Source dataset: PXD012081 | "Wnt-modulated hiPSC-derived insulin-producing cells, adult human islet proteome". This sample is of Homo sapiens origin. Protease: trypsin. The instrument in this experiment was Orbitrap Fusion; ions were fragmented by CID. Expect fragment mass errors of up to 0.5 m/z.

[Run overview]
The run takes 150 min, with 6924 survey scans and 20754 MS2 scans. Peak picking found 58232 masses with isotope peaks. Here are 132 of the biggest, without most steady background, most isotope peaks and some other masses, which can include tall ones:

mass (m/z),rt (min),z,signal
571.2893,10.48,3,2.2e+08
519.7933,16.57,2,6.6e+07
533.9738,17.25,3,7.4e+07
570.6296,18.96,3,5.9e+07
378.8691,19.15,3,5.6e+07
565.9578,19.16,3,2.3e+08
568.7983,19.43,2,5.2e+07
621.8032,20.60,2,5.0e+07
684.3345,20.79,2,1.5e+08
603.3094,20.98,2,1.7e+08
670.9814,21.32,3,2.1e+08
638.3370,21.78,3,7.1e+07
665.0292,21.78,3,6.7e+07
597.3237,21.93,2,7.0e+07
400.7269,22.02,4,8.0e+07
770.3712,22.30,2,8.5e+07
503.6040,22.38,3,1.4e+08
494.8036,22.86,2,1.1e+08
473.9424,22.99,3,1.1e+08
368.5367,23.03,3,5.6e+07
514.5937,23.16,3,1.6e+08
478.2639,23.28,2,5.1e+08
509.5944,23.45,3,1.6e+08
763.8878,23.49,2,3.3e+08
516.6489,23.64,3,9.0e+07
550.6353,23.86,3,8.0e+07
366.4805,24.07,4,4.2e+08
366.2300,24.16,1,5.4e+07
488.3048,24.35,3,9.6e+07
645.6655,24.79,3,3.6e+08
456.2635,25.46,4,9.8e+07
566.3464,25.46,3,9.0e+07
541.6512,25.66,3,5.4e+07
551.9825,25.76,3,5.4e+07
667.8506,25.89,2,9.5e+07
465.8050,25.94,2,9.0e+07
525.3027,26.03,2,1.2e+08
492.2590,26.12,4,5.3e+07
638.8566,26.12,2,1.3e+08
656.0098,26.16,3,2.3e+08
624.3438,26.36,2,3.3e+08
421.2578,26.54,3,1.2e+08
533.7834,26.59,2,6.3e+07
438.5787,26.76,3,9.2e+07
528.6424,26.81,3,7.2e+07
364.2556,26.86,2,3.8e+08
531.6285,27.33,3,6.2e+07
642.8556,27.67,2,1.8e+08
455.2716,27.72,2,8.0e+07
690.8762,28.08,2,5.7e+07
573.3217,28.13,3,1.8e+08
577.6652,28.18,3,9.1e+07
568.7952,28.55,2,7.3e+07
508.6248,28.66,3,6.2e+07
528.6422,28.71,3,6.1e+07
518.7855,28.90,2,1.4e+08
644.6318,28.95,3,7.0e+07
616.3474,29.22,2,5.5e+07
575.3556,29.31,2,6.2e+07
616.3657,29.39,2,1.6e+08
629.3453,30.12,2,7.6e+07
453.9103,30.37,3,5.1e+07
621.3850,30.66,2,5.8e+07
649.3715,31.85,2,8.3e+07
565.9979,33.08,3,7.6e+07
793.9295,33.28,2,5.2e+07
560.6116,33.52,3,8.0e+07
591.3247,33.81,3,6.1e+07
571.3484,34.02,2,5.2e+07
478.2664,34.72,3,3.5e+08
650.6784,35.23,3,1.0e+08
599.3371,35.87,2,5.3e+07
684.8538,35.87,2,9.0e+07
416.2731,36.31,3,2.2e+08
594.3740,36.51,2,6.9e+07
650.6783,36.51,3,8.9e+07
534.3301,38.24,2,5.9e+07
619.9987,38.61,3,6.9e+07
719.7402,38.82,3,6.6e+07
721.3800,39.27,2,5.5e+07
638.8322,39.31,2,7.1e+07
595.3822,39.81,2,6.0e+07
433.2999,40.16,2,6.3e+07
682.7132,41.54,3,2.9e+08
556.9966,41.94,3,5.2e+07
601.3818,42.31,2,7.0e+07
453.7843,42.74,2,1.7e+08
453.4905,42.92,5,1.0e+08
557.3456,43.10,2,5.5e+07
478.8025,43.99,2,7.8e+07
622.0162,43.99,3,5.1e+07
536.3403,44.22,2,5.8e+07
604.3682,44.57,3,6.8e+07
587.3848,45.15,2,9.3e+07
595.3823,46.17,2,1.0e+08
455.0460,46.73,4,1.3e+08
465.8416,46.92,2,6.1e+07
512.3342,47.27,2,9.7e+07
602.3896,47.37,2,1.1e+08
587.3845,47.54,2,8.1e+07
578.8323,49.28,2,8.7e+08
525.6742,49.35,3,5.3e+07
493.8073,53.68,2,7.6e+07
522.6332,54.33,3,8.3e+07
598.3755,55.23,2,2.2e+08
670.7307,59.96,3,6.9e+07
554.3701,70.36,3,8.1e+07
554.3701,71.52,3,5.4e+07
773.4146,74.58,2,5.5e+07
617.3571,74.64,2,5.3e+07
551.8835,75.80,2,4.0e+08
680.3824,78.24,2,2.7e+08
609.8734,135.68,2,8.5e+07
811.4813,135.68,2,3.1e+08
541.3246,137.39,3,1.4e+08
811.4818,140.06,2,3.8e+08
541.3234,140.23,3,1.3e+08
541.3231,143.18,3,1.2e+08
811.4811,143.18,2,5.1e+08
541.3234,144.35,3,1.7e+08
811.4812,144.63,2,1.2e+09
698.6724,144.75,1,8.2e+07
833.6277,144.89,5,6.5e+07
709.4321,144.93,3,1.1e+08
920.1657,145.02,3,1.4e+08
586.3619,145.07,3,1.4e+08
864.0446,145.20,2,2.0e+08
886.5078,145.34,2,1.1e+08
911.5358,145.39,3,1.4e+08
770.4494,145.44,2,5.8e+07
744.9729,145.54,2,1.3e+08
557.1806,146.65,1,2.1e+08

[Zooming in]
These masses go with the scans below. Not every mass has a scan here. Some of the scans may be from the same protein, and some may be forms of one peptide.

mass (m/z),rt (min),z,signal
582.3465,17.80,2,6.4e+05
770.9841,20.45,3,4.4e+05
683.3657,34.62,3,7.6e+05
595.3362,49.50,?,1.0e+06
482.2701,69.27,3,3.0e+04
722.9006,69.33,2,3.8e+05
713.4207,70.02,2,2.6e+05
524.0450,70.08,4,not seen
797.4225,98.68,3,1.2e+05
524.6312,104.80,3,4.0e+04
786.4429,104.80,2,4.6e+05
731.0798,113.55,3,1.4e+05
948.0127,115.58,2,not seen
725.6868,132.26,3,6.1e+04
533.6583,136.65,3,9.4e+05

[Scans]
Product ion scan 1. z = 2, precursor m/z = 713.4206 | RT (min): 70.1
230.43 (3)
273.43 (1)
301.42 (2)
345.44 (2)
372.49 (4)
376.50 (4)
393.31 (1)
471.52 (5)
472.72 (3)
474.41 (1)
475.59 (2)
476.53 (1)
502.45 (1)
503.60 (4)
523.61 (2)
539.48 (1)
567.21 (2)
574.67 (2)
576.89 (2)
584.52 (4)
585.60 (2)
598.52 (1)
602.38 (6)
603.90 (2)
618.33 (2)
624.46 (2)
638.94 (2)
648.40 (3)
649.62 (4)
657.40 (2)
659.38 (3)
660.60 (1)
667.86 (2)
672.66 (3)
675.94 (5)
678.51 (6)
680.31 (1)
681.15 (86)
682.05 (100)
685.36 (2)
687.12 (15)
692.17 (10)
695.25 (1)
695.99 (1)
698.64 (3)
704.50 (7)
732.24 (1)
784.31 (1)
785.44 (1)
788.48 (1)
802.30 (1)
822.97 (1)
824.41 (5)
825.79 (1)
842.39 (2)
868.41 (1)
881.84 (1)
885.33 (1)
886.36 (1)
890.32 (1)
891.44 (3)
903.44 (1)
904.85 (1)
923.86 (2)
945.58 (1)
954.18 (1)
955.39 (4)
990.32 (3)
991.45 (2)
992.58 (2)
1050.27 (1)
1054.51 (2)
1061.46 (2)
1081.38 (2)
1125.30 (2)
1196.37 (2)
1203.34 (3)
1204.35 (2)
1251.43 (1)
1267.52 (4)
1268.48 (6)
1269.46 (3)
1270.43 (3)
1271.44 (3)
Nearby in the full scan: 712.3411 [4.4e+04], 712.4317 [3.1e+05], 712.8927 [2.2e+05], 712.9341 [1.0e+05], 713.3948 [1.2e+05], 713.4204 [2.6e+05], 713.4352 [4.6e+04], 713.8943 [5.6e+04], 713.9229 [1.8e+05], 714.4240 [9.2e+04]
Peaks accounted for: {"376.50": "y1 +K[TMT6plex]", "523.61": "y2 +F", "923.86": "y6", "602.38": "b4", "584.52": "b4-18", "704.50": "precursor-18^2"}
Potential peptides: {"[TMT6plex]-DGTVISTFK[TMT6plex]": 0.80, "[TMT6plex]-DVMRATFK[TMT6plex]": 0.10}
Source protein: Histone deacetylase 5 (HDAC5, Q9UQL6), if the peptide is right

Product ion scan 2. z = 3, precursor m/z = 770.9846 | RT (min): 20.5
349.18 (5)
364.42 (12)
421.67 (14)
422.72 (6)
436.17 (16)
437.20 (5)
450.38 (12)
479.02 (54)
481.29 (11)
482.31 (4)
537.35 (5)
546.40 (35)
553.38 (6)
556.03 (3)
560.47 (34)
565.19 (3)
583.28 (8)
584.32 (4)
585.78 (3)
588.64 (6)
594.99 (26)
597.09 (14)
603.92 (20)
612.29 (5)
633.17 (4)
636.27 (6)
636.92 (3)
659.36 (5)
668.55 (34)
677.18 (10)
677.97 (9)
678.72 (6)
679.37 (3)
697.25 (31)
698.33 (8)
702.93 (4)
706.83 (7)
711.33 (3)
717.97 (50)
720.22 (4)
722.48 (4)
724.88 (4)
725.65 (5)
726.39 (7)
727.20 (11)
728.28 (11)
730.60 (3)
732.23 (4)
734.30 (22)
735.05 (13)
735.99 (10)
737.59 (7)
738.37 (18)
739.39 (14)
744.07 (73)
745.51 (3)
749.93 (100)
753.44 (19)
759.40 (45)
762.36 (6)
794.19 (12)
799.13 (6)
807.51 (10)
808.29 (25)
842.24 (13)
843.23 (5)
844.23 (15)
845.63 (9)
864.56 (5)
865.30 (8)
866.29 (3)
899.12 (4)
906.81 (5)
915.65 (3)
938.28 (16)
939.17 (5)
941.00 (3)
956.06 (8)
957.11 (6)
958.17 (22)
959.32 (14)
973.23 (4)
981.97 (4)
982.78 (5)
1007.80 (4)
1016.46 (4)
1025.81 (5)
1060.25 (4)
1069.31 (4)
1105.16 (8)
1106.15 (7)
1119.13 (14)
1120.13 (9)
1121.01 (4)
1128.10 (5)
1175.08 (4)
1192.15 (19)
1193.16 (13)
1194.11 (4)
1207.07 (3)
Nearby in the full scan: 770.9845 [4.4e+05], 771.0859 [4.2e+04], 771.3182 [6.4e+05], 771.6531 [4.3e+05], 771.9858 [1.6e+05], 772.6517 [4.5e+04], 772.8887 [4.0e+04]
Peaks accounted for: {"436.17": "y4", "583.28": "y5 +M[Oxidation]", "697.25": "y6 +N", "844.23": "y7 +F", "958.17": "y8 +N", "1105.16": "y9 +M[Oxidation]", "1192.15": "y10 +S", "597.09": "y10^2", "915.65": "y16^2", "481.29": "b3 +[TMT6plex]-GGH", "612.29": "b4 +M", "727.20": "b5 +D", "842.24": "b6 +D", "421.67": "b6^2", "899.12": "b7 +G", "450.38": "b7^2", "479.02": "b8^2 +G", "1119.13": "b9 +Y", "560.47": "b9^2", "603.92": "b10^2 +S", "677.18": "b11^2 +M[Oxidation]", "734.30": "b12^2 +N", "808.29": "b13^2 +F", "865.30": "b14^2 +N", "938.28": "b15^2 or b8-18", "437.20": "y4 isotope", "482.31": "b3 isotope", "584.32": "y5 isotope", "698.33": "y6 isotope", "843.23": "b6 isotope", "959.32": "y8 isotope", "1120.13": "b9 isotope", "1193.16": "y10 isotope"}
Potential peptides: {"[TMT6plex]-GGHMDDGGYSM[Oxidation]NFNM[Oxidation]SSSR": 0.99}
Source protein: RNA-binding motif protein, X chromosome (RBMX, P38159) (or a close relative)

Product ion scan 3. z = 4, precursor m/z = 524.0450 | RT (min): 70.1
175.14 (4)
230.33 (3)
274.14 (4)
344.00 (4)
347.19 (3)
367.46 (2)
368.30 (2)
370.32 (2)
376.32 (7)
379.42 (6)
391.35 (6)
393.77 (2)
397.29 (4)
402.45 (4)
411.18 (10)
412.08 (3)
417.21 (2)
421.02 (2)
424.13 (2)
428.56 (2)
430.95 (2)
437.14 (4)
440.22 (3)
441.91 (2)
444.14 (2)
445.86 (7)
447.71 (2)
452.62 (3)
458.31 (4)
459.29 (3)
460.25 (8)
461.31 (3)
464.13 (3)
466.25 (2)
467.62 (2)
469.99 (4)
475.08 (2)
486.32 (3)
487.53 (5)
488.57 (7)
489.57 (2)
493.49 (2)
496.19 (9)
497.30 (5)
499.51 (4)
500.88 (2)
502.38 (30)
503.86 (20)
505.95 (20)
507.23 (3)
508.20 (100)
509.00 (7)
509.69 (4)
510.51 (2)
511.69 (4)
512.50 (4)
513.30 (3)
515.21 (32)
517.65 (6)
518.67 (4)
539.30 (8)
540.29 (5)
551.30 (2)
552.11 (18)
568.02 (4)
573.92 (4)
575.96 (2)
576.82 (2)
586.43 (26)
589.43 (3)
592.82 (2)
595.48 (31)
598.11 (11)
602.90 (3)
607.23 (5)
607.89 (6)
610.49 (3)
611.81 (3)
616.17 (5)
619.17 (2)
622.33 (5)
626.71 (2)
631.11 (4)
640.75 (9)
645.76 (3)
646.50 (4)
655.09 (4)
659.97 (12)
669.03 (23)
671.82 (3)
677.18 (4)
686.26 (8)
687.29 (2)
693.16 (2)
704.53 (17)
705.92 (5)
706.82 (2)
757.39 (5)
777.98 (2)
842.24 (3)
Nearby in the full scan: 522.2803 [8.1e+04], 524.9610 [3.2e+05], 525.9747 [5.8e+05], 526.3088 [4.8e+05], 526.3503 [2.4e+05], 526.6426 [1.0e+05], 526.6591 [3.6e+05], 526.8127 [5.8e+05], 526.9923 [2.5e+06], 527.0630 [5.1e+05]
Peaks accounted for: {"175.14": "y1 +R", "274.14": "y2 +V", "411.18": "y3 +H", "539.30": "y4 +Q", "686.26": "y5 +M[Oxidation]", "757.39": "y6 +A", "496.19": "y8^2 +SF", "502.38": "b5^2", "552.11": "b6^2 +V", "595.48": "b7^2 +S", "669.03": "b8^2 +F", "704.53": "b9^2 +A", "586.43": "b7-18^2", "659.97": "b8-18^2", "412.08": "y3 isotope", "687.29": "y5 isotope"}
Potential peptides: {"[TMT6plex]-SK[TMT6plex]ESLVSFAM[Oxidation]QHVR": 0.99}
Source protein: DnaJ homolog subfamily C member 10 (DNAJC10, Q8IXB1)

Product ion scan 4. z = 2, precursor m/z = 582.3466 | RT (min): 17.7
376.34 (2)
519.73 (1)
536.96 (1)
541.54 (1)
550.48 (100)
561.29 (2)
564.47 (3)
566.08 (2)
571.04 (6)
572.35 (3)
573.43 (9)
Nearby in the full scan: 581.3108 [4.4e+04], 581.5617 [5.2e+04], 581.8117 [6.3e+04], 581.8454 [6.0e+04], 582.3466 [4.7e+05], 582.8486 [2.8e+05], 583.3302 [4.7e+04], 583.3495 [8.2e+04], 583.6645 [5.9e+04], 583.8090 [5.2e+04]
Peaks accounted for: {"572.35": "y3 +PVK[TMT6plex]", "573.43": "precursor-18^2"}
Potential peptides: {"[TMT6plex]-SGM[Oxidation]APVK[TMT6plex]": 0.90}
Source protein: DnaJ homolog subfamily C member 10 (DNAJC10, Q8IXB1)

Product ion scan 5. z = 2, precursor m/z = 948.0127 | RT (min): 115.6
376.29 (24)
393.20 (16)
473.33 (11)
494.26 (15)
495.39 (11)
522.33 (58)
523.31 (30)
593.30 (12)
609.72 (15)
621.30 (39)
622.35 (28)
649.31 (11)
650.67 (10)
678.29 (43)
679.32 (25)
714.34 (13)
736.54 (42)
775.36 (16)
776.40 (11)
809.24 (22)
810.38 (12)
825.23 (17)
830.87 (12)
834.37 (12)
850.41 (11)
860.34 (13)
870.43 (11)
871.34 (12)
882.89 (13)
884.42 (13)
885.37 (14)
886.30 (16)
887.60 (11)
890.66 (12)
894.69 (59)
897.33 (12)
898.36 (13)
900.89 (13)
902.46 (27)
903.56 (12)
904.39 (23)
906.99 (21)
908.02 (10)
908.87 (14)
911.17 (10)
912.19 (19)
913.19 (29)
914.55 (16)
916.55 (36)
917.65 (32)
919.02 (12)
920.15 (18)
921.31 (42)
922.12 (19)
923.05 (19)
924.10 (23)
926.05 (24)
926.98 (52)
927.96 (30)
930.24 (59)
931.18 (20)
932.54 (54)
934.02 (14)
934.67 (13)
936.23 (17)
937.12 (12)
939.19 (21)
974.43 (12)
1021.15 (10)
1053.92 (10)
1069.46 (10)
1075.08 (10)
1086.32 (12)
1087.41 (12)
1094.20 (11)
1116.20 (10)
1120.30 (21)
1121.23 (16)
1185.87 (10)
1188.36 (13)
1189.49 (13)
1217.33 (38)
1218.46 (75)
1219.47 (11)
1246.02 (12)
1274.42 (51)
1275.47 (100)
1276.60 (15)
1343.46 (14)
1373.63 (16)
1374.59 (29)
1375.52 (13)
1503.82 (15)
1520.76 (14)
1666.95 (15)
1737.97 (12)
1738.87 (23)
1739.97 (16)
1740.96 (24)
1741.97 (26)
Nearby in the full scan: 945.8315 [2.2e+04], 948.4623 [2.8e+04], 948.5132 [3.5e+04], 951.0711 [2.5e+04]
Peaks accounted for: {"376.29": "y1 +K[TMT6plex]", "649.31": "y3 +C[Carbamidomethyl]L", "809.24": "y4 +C[Carbamidomethyl]", "1217.33": "y8", "1274.42": "y9 +G", "1373.63": "y10 +V", "393.20": "b1 +[TMT6plex]-Y", "522.33": "b2 +E", "621.30": "b3 +V", "678.29": "b4 +G", "775.36": "b5 +P", "904.39": "y5-18", "494.26": "a2", "593.30": "a3", "939.19": "precursor-18^2", "679.32": "b4 isotope", "810.38": "y4 isotope"}
Potential peptides: {"[TMT6plex]-YEVGPPTLC[Carbamidomethyl]C[Carbamidomethyl]LK[TMT6plex]": 0.99}
Source protein: Bromodomain and WD repeat-containing protein 1 (BRWD1, Q9NSI6) (or a close relative)

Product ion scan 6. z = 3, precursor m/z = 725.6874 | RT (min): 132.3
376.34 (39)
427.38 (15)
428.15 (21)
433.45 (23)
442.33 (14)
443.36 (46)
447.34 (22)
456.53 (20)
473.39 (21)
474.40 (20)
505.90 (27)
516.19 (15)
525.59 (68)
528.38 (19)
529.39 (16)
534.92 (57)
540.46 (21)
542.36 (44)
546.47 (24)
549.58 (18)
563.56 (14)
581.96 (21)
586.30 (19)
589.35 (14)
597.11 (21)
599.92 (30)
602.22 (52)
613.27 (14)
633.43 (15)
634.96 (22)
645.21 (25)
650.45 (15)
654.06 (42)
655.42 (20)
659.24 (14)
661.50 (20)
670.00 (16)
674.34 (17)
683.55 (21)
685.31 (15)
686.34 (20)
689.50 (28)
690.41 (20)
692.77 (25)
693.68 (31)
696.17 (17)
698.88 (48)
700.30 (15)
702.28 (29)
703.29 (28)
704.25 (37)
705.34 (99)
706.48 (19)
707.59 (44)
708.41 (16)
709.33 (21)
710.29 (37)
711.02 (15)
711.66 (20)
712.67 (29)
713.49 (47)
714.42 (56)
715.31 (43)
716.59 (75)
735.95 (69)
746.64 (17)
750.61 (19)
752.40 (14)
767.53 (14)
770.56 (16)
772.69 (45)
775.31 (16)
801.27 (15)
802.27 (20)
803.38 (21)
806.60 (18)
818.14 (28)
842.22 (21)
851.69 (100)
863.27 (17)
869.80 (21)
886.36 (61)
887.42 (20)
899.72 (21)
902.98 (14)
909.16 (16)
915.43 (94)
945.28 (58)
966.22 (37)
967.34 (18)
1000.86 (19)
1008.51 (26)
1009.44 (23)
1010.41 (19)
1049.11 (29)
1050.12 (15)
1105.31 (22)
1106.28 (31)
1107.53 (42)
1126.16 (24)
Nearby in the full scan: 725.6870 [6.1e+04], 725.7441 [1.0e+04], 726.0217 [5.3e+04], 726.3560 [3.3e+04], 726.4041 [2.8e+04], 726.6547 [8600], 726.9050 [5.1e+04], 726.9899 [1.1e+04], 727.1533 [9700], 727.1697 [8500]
Peaks accounted for: {"443.36": "y3 +MHR", "542.36": "y4 +V", "705.34": "y5 +Y", "966.22": "y7 +NF", "376.34": "y8^3 +C[Carbamidomethyl]", "645.21": "y9^2 +Y", "702.28": "y10^2 +N", "851.69": "y13^2 +QLG", "602.22": "b3 +[TMT6plex]-PFQ", "886.36": "b6 +LGN", "735.95": "b10^2", "1000.86": "b14^2", "525.59": "b7^2 or y12^3", "706.48": "y5 isotope", "887.42": "b6 isotope", "967.34": "y7 isotope"}
Potential peptides: {"[TMT6plex]-PFQLGNYC[Carbamidomethyl]NFYVMHR": 0.99}
Source protein: Cell division cycle and apoptosis regulator protein 1 (CCAR1, Q8IX12)

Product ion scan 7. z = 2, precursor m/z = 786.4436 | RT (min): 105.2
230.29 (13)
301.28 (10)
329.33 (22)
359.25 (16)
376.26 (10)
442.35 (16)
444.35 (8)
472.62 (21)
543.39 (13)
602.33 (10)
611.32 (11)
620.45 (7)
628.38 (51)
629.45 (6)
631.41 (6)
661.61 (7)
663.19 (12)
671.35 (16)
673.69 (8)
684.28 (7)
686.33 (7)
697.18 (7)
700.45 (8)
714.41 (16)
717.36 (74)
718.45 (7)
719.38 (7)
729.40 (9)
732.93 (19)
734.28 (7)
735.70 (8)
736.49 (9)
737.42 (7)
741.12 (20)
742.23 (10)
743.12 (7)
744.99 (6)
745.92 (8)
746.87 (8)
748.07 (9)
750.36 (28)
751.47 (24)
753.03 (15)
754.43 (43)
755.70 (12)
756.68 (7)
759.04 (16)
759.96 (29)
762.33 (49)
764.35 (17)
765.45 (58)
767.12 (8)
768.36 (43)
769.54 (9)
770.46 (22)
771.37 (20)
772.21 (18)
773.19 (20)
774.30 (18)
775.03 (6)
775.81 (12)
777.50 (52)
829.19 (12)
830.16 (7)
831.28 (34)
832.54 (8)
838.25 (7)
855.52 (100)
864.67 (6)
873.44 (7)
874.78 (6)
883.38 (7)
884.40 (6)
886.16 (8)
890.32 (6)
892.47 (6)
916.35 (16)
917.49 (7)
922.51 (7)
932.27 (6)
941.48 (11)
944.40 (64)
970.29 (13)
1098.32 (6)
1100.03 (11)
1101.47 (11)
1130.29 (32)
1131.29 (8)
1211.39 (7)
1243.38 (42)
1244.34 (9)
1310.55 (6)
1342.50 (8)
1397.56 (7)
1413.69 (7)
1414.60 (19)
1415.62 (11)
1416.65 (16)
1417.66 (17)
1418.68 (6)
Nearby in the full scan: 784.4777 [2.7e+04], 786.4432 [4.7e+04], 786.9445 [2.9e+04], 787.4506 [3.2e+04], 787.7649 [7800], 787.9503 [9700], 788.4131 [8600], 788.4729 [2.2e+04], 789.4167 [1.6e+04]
Peaks accounted for: {"628.38": "y6", "741.12": "y7 +I", "855.52": "y8 +N", "970.29": "y9 +D", "1130.29": "y10 +C[Carbamidomethyl]", "1243.38": "y11 +I", "329.33": "b1 +[TMT6plex]-V", "442.35": "b2 +I", "602.33": "b3 +C[Carbamidomethyl]", "717.36": "b4 +D", "831.28": "b5 +N", "944.40": "b6 +I", "1098.32": "b8 +PG", "1211.39": "b9 +L", "1310.55": "b10 +V", "1397.56": "b11 +S", "611.32": "y6-17", "838.25": "y8-17", "301.28": "a1", "777.50": "precursor-18^2", "629.45": "y6 isotope", "718.45": "b4 isotope", "742.23": "y7 isotope", "1131.29": "y10 isotope", "1244.34": "y11 isotope"}
Potential peptides: {"[TMT6plex]-VIC[Carbamidomethyl]DNIPGLVSR": 0.99}
Source protein: Protein Wnt-2b (WNT2B, Q93097)

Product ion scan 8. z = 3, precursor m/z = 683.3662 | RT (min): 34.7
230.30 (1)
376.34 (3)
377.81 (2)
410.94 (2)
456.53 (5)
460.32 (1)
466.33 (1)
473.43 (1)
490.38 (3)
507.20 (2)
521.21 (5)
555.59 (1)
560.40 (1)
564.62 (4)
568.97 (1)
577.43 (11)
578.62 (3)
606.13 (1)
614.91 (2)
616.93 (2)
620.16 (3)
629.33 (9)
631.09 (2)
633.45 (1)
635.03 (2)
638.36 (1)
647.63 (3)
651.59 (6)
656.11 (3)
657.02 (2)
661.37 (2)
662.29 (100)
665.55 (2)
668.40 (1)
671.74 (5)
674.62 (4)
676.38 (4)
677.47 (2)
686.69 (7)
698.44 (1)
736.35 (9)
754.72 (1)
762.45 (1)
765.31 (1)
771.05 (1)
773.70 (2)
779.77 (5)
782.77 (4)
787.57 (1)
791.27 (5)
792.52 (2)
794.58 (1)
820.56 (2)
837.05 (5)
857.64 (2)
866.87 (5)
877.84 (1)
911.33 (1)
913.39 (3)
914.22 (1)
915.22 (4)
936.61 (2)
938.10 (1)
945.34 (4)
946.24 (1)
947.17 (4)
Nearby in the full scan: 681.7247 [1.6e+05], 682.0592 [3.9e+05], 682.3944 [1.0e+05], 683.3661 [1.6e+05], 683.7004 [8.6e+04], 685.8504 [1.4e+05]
Peaks accounted for: {"376.34": "y1 +K[TMT6plex]", "614.91": "b8^2", "837.05": "b10^2 +SK[TMT6plex]", "662.29": "a4"}
Potential peptides: {"[TMT6plex]-DDETM[Oxidation]YVESK[TMT6plex]K[TMT6plex]": 0.90}
Source protein: Actin-related protein 2/3 complex subunit 2 (ARPC2, O15144)

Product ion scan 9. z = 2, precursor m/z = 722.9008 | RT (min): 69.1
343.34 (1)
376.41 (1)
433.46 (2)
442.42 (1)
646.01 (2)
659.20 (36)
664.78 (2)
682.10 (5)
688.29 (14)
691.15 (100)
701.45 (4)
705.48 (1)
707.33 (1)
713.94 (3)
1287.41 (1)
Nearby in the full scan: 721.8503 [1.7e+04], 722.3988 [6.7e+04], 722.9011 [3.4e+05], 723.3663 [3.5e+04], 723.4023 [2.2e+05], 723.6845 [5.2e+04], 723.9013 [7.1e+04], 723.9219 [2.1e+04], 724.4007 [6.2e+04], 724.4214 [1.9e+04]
Peaks accounted for: {"376.41": "y1 +K[TMT6plex]", "433.46": "y2 +G", "343.34": "b1 +[TMT6plex]-L", "442.42": "b2 +V", "713.94": "precursor-18^2"}
Potential peptides: {"[TMT6plex]-LVM[Oxidation]M[Oxidation]FEGK[TMT6plex]": 0.98}
Source protein: Allograft inflammatory factor 1-like (AIF1L, Q9BQI0)

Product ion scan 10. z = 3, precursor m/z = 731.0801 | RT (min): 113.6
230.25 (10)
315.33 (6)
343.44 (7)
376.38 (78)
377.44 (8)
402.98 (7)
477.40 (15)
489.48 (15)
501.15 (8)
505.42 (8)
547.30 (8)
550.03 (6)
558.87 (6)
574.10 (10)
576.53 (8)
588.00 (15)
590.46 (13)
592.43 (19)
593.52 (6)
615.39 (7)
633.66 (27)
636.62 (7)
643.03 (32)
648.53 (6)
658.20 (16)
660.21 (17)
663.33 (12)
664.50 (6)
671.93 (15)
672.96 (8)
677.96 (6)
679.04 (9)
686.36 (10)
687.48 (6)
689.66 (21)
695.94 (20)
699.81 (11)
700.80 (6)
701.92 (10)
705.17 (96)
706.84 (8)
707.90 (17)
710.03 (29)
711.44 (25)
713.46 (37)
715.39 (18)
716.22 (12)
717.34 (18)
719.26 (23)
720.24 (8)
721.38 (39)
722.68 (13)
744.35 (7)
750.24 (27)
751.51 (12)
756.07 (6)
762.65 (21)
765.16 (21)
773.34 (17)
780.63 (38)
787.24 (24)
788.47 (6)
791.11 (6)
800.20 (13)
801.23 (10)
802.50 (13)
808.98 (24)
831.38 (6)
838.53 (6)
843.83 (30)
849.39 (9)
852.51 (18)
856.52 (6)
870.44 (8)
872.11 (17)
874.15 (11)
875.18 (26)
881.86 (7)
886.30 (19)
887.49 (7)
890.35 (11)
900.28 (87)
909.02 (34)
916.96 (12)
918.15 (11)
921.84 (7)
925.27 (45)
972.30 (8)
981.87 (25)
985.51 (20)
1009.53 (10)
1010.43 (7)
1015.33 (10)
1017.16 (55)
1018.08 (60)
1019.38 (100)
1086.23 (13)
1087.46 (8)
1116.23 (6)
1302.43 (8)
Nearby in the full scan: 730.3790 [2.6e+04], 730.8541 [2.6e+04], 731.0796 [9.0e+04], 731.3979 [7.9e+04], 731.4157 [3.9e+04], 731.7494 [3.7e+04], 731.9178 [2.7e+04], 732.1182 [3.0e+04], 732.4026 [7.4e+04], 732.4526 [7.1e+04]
Peaks accounted for: {"376.38": "y1 +K[TMT6plex]", "592.43": "y3 +SE", "663.33": "y4 +A", "750.24": "y5 +S", "849.39": "y6 +V", "1017.16": "y8 +PA", "925.27": "y15^2", "501.15": "b3 +[TMT6plex]-LSA", "671.93": "b10^2", "721.38": "b11^2 +V", "765.16": "b12^2 +S", "800.20": "b13^2 +A", "843.83": "b14^2 +S", "831.38": "y6-18", "787.24": "b5-17", "588.00": "b8^2 or y14^3", "377.44": "y1 isotope", "593.52": "y3 isotope", "664.50": "y4 isotope"}
Potential peptides: {"[TMT6plex]-LSAFRPWSPAVSASEK[TMT6plex]": 0.99}
Source protein: Ski oncogene (SKI, P12755)

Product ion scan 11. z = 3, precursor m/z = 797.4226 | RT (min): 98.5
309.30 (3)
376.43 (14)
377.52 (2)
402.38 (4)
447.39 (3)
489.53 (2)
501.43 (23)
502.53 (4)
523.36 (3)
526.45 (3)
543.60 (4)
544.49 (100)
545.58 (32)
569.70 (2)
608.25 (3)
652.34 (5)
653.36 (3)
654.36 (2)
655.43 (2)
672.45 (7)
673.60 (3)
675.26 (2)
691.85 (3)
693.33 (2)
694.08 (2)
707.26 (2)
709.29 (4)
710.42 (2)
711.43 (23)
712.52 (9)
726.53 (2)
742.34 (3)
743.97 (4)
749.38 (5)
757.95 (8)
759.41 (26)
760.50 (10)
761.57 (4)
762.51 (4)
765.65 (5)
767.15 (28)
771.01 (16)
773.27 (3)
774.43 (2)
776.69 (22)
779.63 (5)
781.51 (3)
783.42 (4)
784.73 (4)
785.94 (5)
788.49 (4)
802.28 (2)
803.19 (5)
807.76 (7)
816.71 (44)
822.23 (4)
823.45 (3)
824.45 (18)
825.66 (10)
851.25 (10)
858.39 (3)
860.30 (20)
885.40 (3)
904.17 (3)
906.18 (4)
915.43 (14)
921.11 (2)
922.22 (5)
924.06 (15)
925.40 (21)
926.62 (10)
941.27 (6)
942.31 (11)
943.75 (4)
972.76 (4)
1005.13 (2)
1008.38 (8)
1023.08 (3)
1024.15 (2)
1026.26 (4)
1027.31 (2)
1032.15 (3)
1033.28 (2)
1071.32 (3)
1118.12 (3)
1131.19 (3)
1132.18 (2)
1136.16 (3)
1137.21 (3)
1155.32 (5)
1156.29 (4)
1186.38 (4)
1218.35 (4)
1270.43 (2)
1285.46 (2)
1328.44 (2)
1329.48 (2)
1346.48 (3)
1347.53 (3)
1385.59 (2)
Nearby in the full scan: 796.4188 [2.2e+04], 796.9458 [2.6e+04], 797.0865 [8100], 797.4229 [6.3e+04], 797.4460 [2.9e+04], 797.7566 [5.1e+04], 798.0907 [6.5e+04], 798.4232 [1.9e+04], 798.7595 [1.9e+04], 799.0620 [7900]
Peaks accounted for: {"376.43": "y1 +K[TMT6plex]", "447.39": "y2 +A", "544.49": "y3 +P", "672.45": "y4 +Q", "759.41": "y5 +S", "858.39": "y6 +V", "501.43": "b3 +[TMT6plex]-GDV", "711.43": "b5 +PI", "824.45": "b6 +L", "925.40": "b7 +T", "1385.59": "b11", "767.15": "b12^2 +M[Oxidation]", "816.71": "b13^2 +V", "860.30": "b14^2 +S", "924.06": "b15^2 +Q", "757.95": "b12-18^2", "851.25": "b14-18^2", "915.43": "b15-18^2 or b15-17^2", "377.52": "y1 isotope", "502.53": "b3 isotope", "545.58": "y3 isotope", "673.60": "y4 isotope", "712.52": "b5 isotope", "760.50": "y5 isotope"}
Potential peptides: {"[TMT6plex]-GDVPILTTEDDM[Oxidation]VSQPAK[TMT6plex]": 0.99}
Source protein: Metaxin-3 (MTX3, Q5HYI7)

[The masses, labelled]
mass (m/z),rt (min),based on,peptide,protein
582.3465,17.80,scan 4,[TMT6plex]-SGM[Oxidation]APVK[TMT6plex],DNAJC10
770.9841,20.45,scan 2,[TMT6plex]-GGHMDDGGYSM[Oxidation]NFNM[Oxidation]SSSR,RBMX (or a close relative)
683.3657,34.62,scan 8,[TMT6plex]-DDETM[Oxidation]YVESK[TMT6plex]K[TMT6plex],ARPC2
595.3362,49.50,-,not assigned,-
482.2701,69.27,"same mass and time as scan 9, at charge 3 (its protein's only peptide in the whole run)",[TMT6plex]-LVM[Oxidation]M[Oxidation]FEGK[TMT6plex],AIF1L (rests on one peptide)
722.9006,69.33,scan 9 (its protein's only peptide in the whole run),[TMT6plex]-LVM[Oxidation]M[Oxidation]FEGK[TMT6plex],AIF1L (rests on one peptide)
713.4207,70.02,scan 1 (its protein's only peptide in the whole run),[TMT6plex]-DGTVISTFK[TMT6plex] (uncertain),"HDAC5, if the peptide is right (rests on one peptide)"
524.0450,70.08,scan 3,[TMT6plex]-SK[TMT6plex]ESLVSFAM[Oxidation]QHVR,DNAJC10
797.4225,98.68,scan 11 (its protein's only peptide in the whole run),[TMT6plex]-GDVPILTTEDDM[Oxidation]VSQPAK[TMT6plex],MTX3 (rests on one peptide)
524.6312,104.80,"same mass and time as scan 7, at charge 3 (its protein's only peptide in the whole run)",[TMT6plex]-VIC[Carbamidomethyl]DNIPGLVSR,WNT2B (rests on one peptide)
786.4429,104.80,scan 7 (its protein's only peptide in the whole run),[TMT6plex]-VIC[Carbamidomethyl]DNIPGLVSR,WNT2B (rests on one peptide)
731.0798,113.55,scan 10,[TMT6plex]-LSAFRPWSPAVSASEK[TMT6plex],SKI
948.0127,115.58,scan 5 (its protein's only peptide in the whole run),[TMT6plex]-YEVGPPTLC[Carbamidomethyl]C[Carbamidomethyl]LK[TMT6plex],BRWD1 (or a close relative) (rests on one peptide)
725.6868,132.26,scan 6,[TMT6plex]-PFQLGNYC[Carbamidomethyl]NFYVMHR,CCAR1
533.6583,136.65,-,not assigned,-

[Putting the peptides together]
- Scans 3 and 4: 2 peptides of DnaJ homolog subfamily C member 10 (DNAJC10, Q8IXB1). These scans cover residues 209-215 and 221-234 of its 793 residues.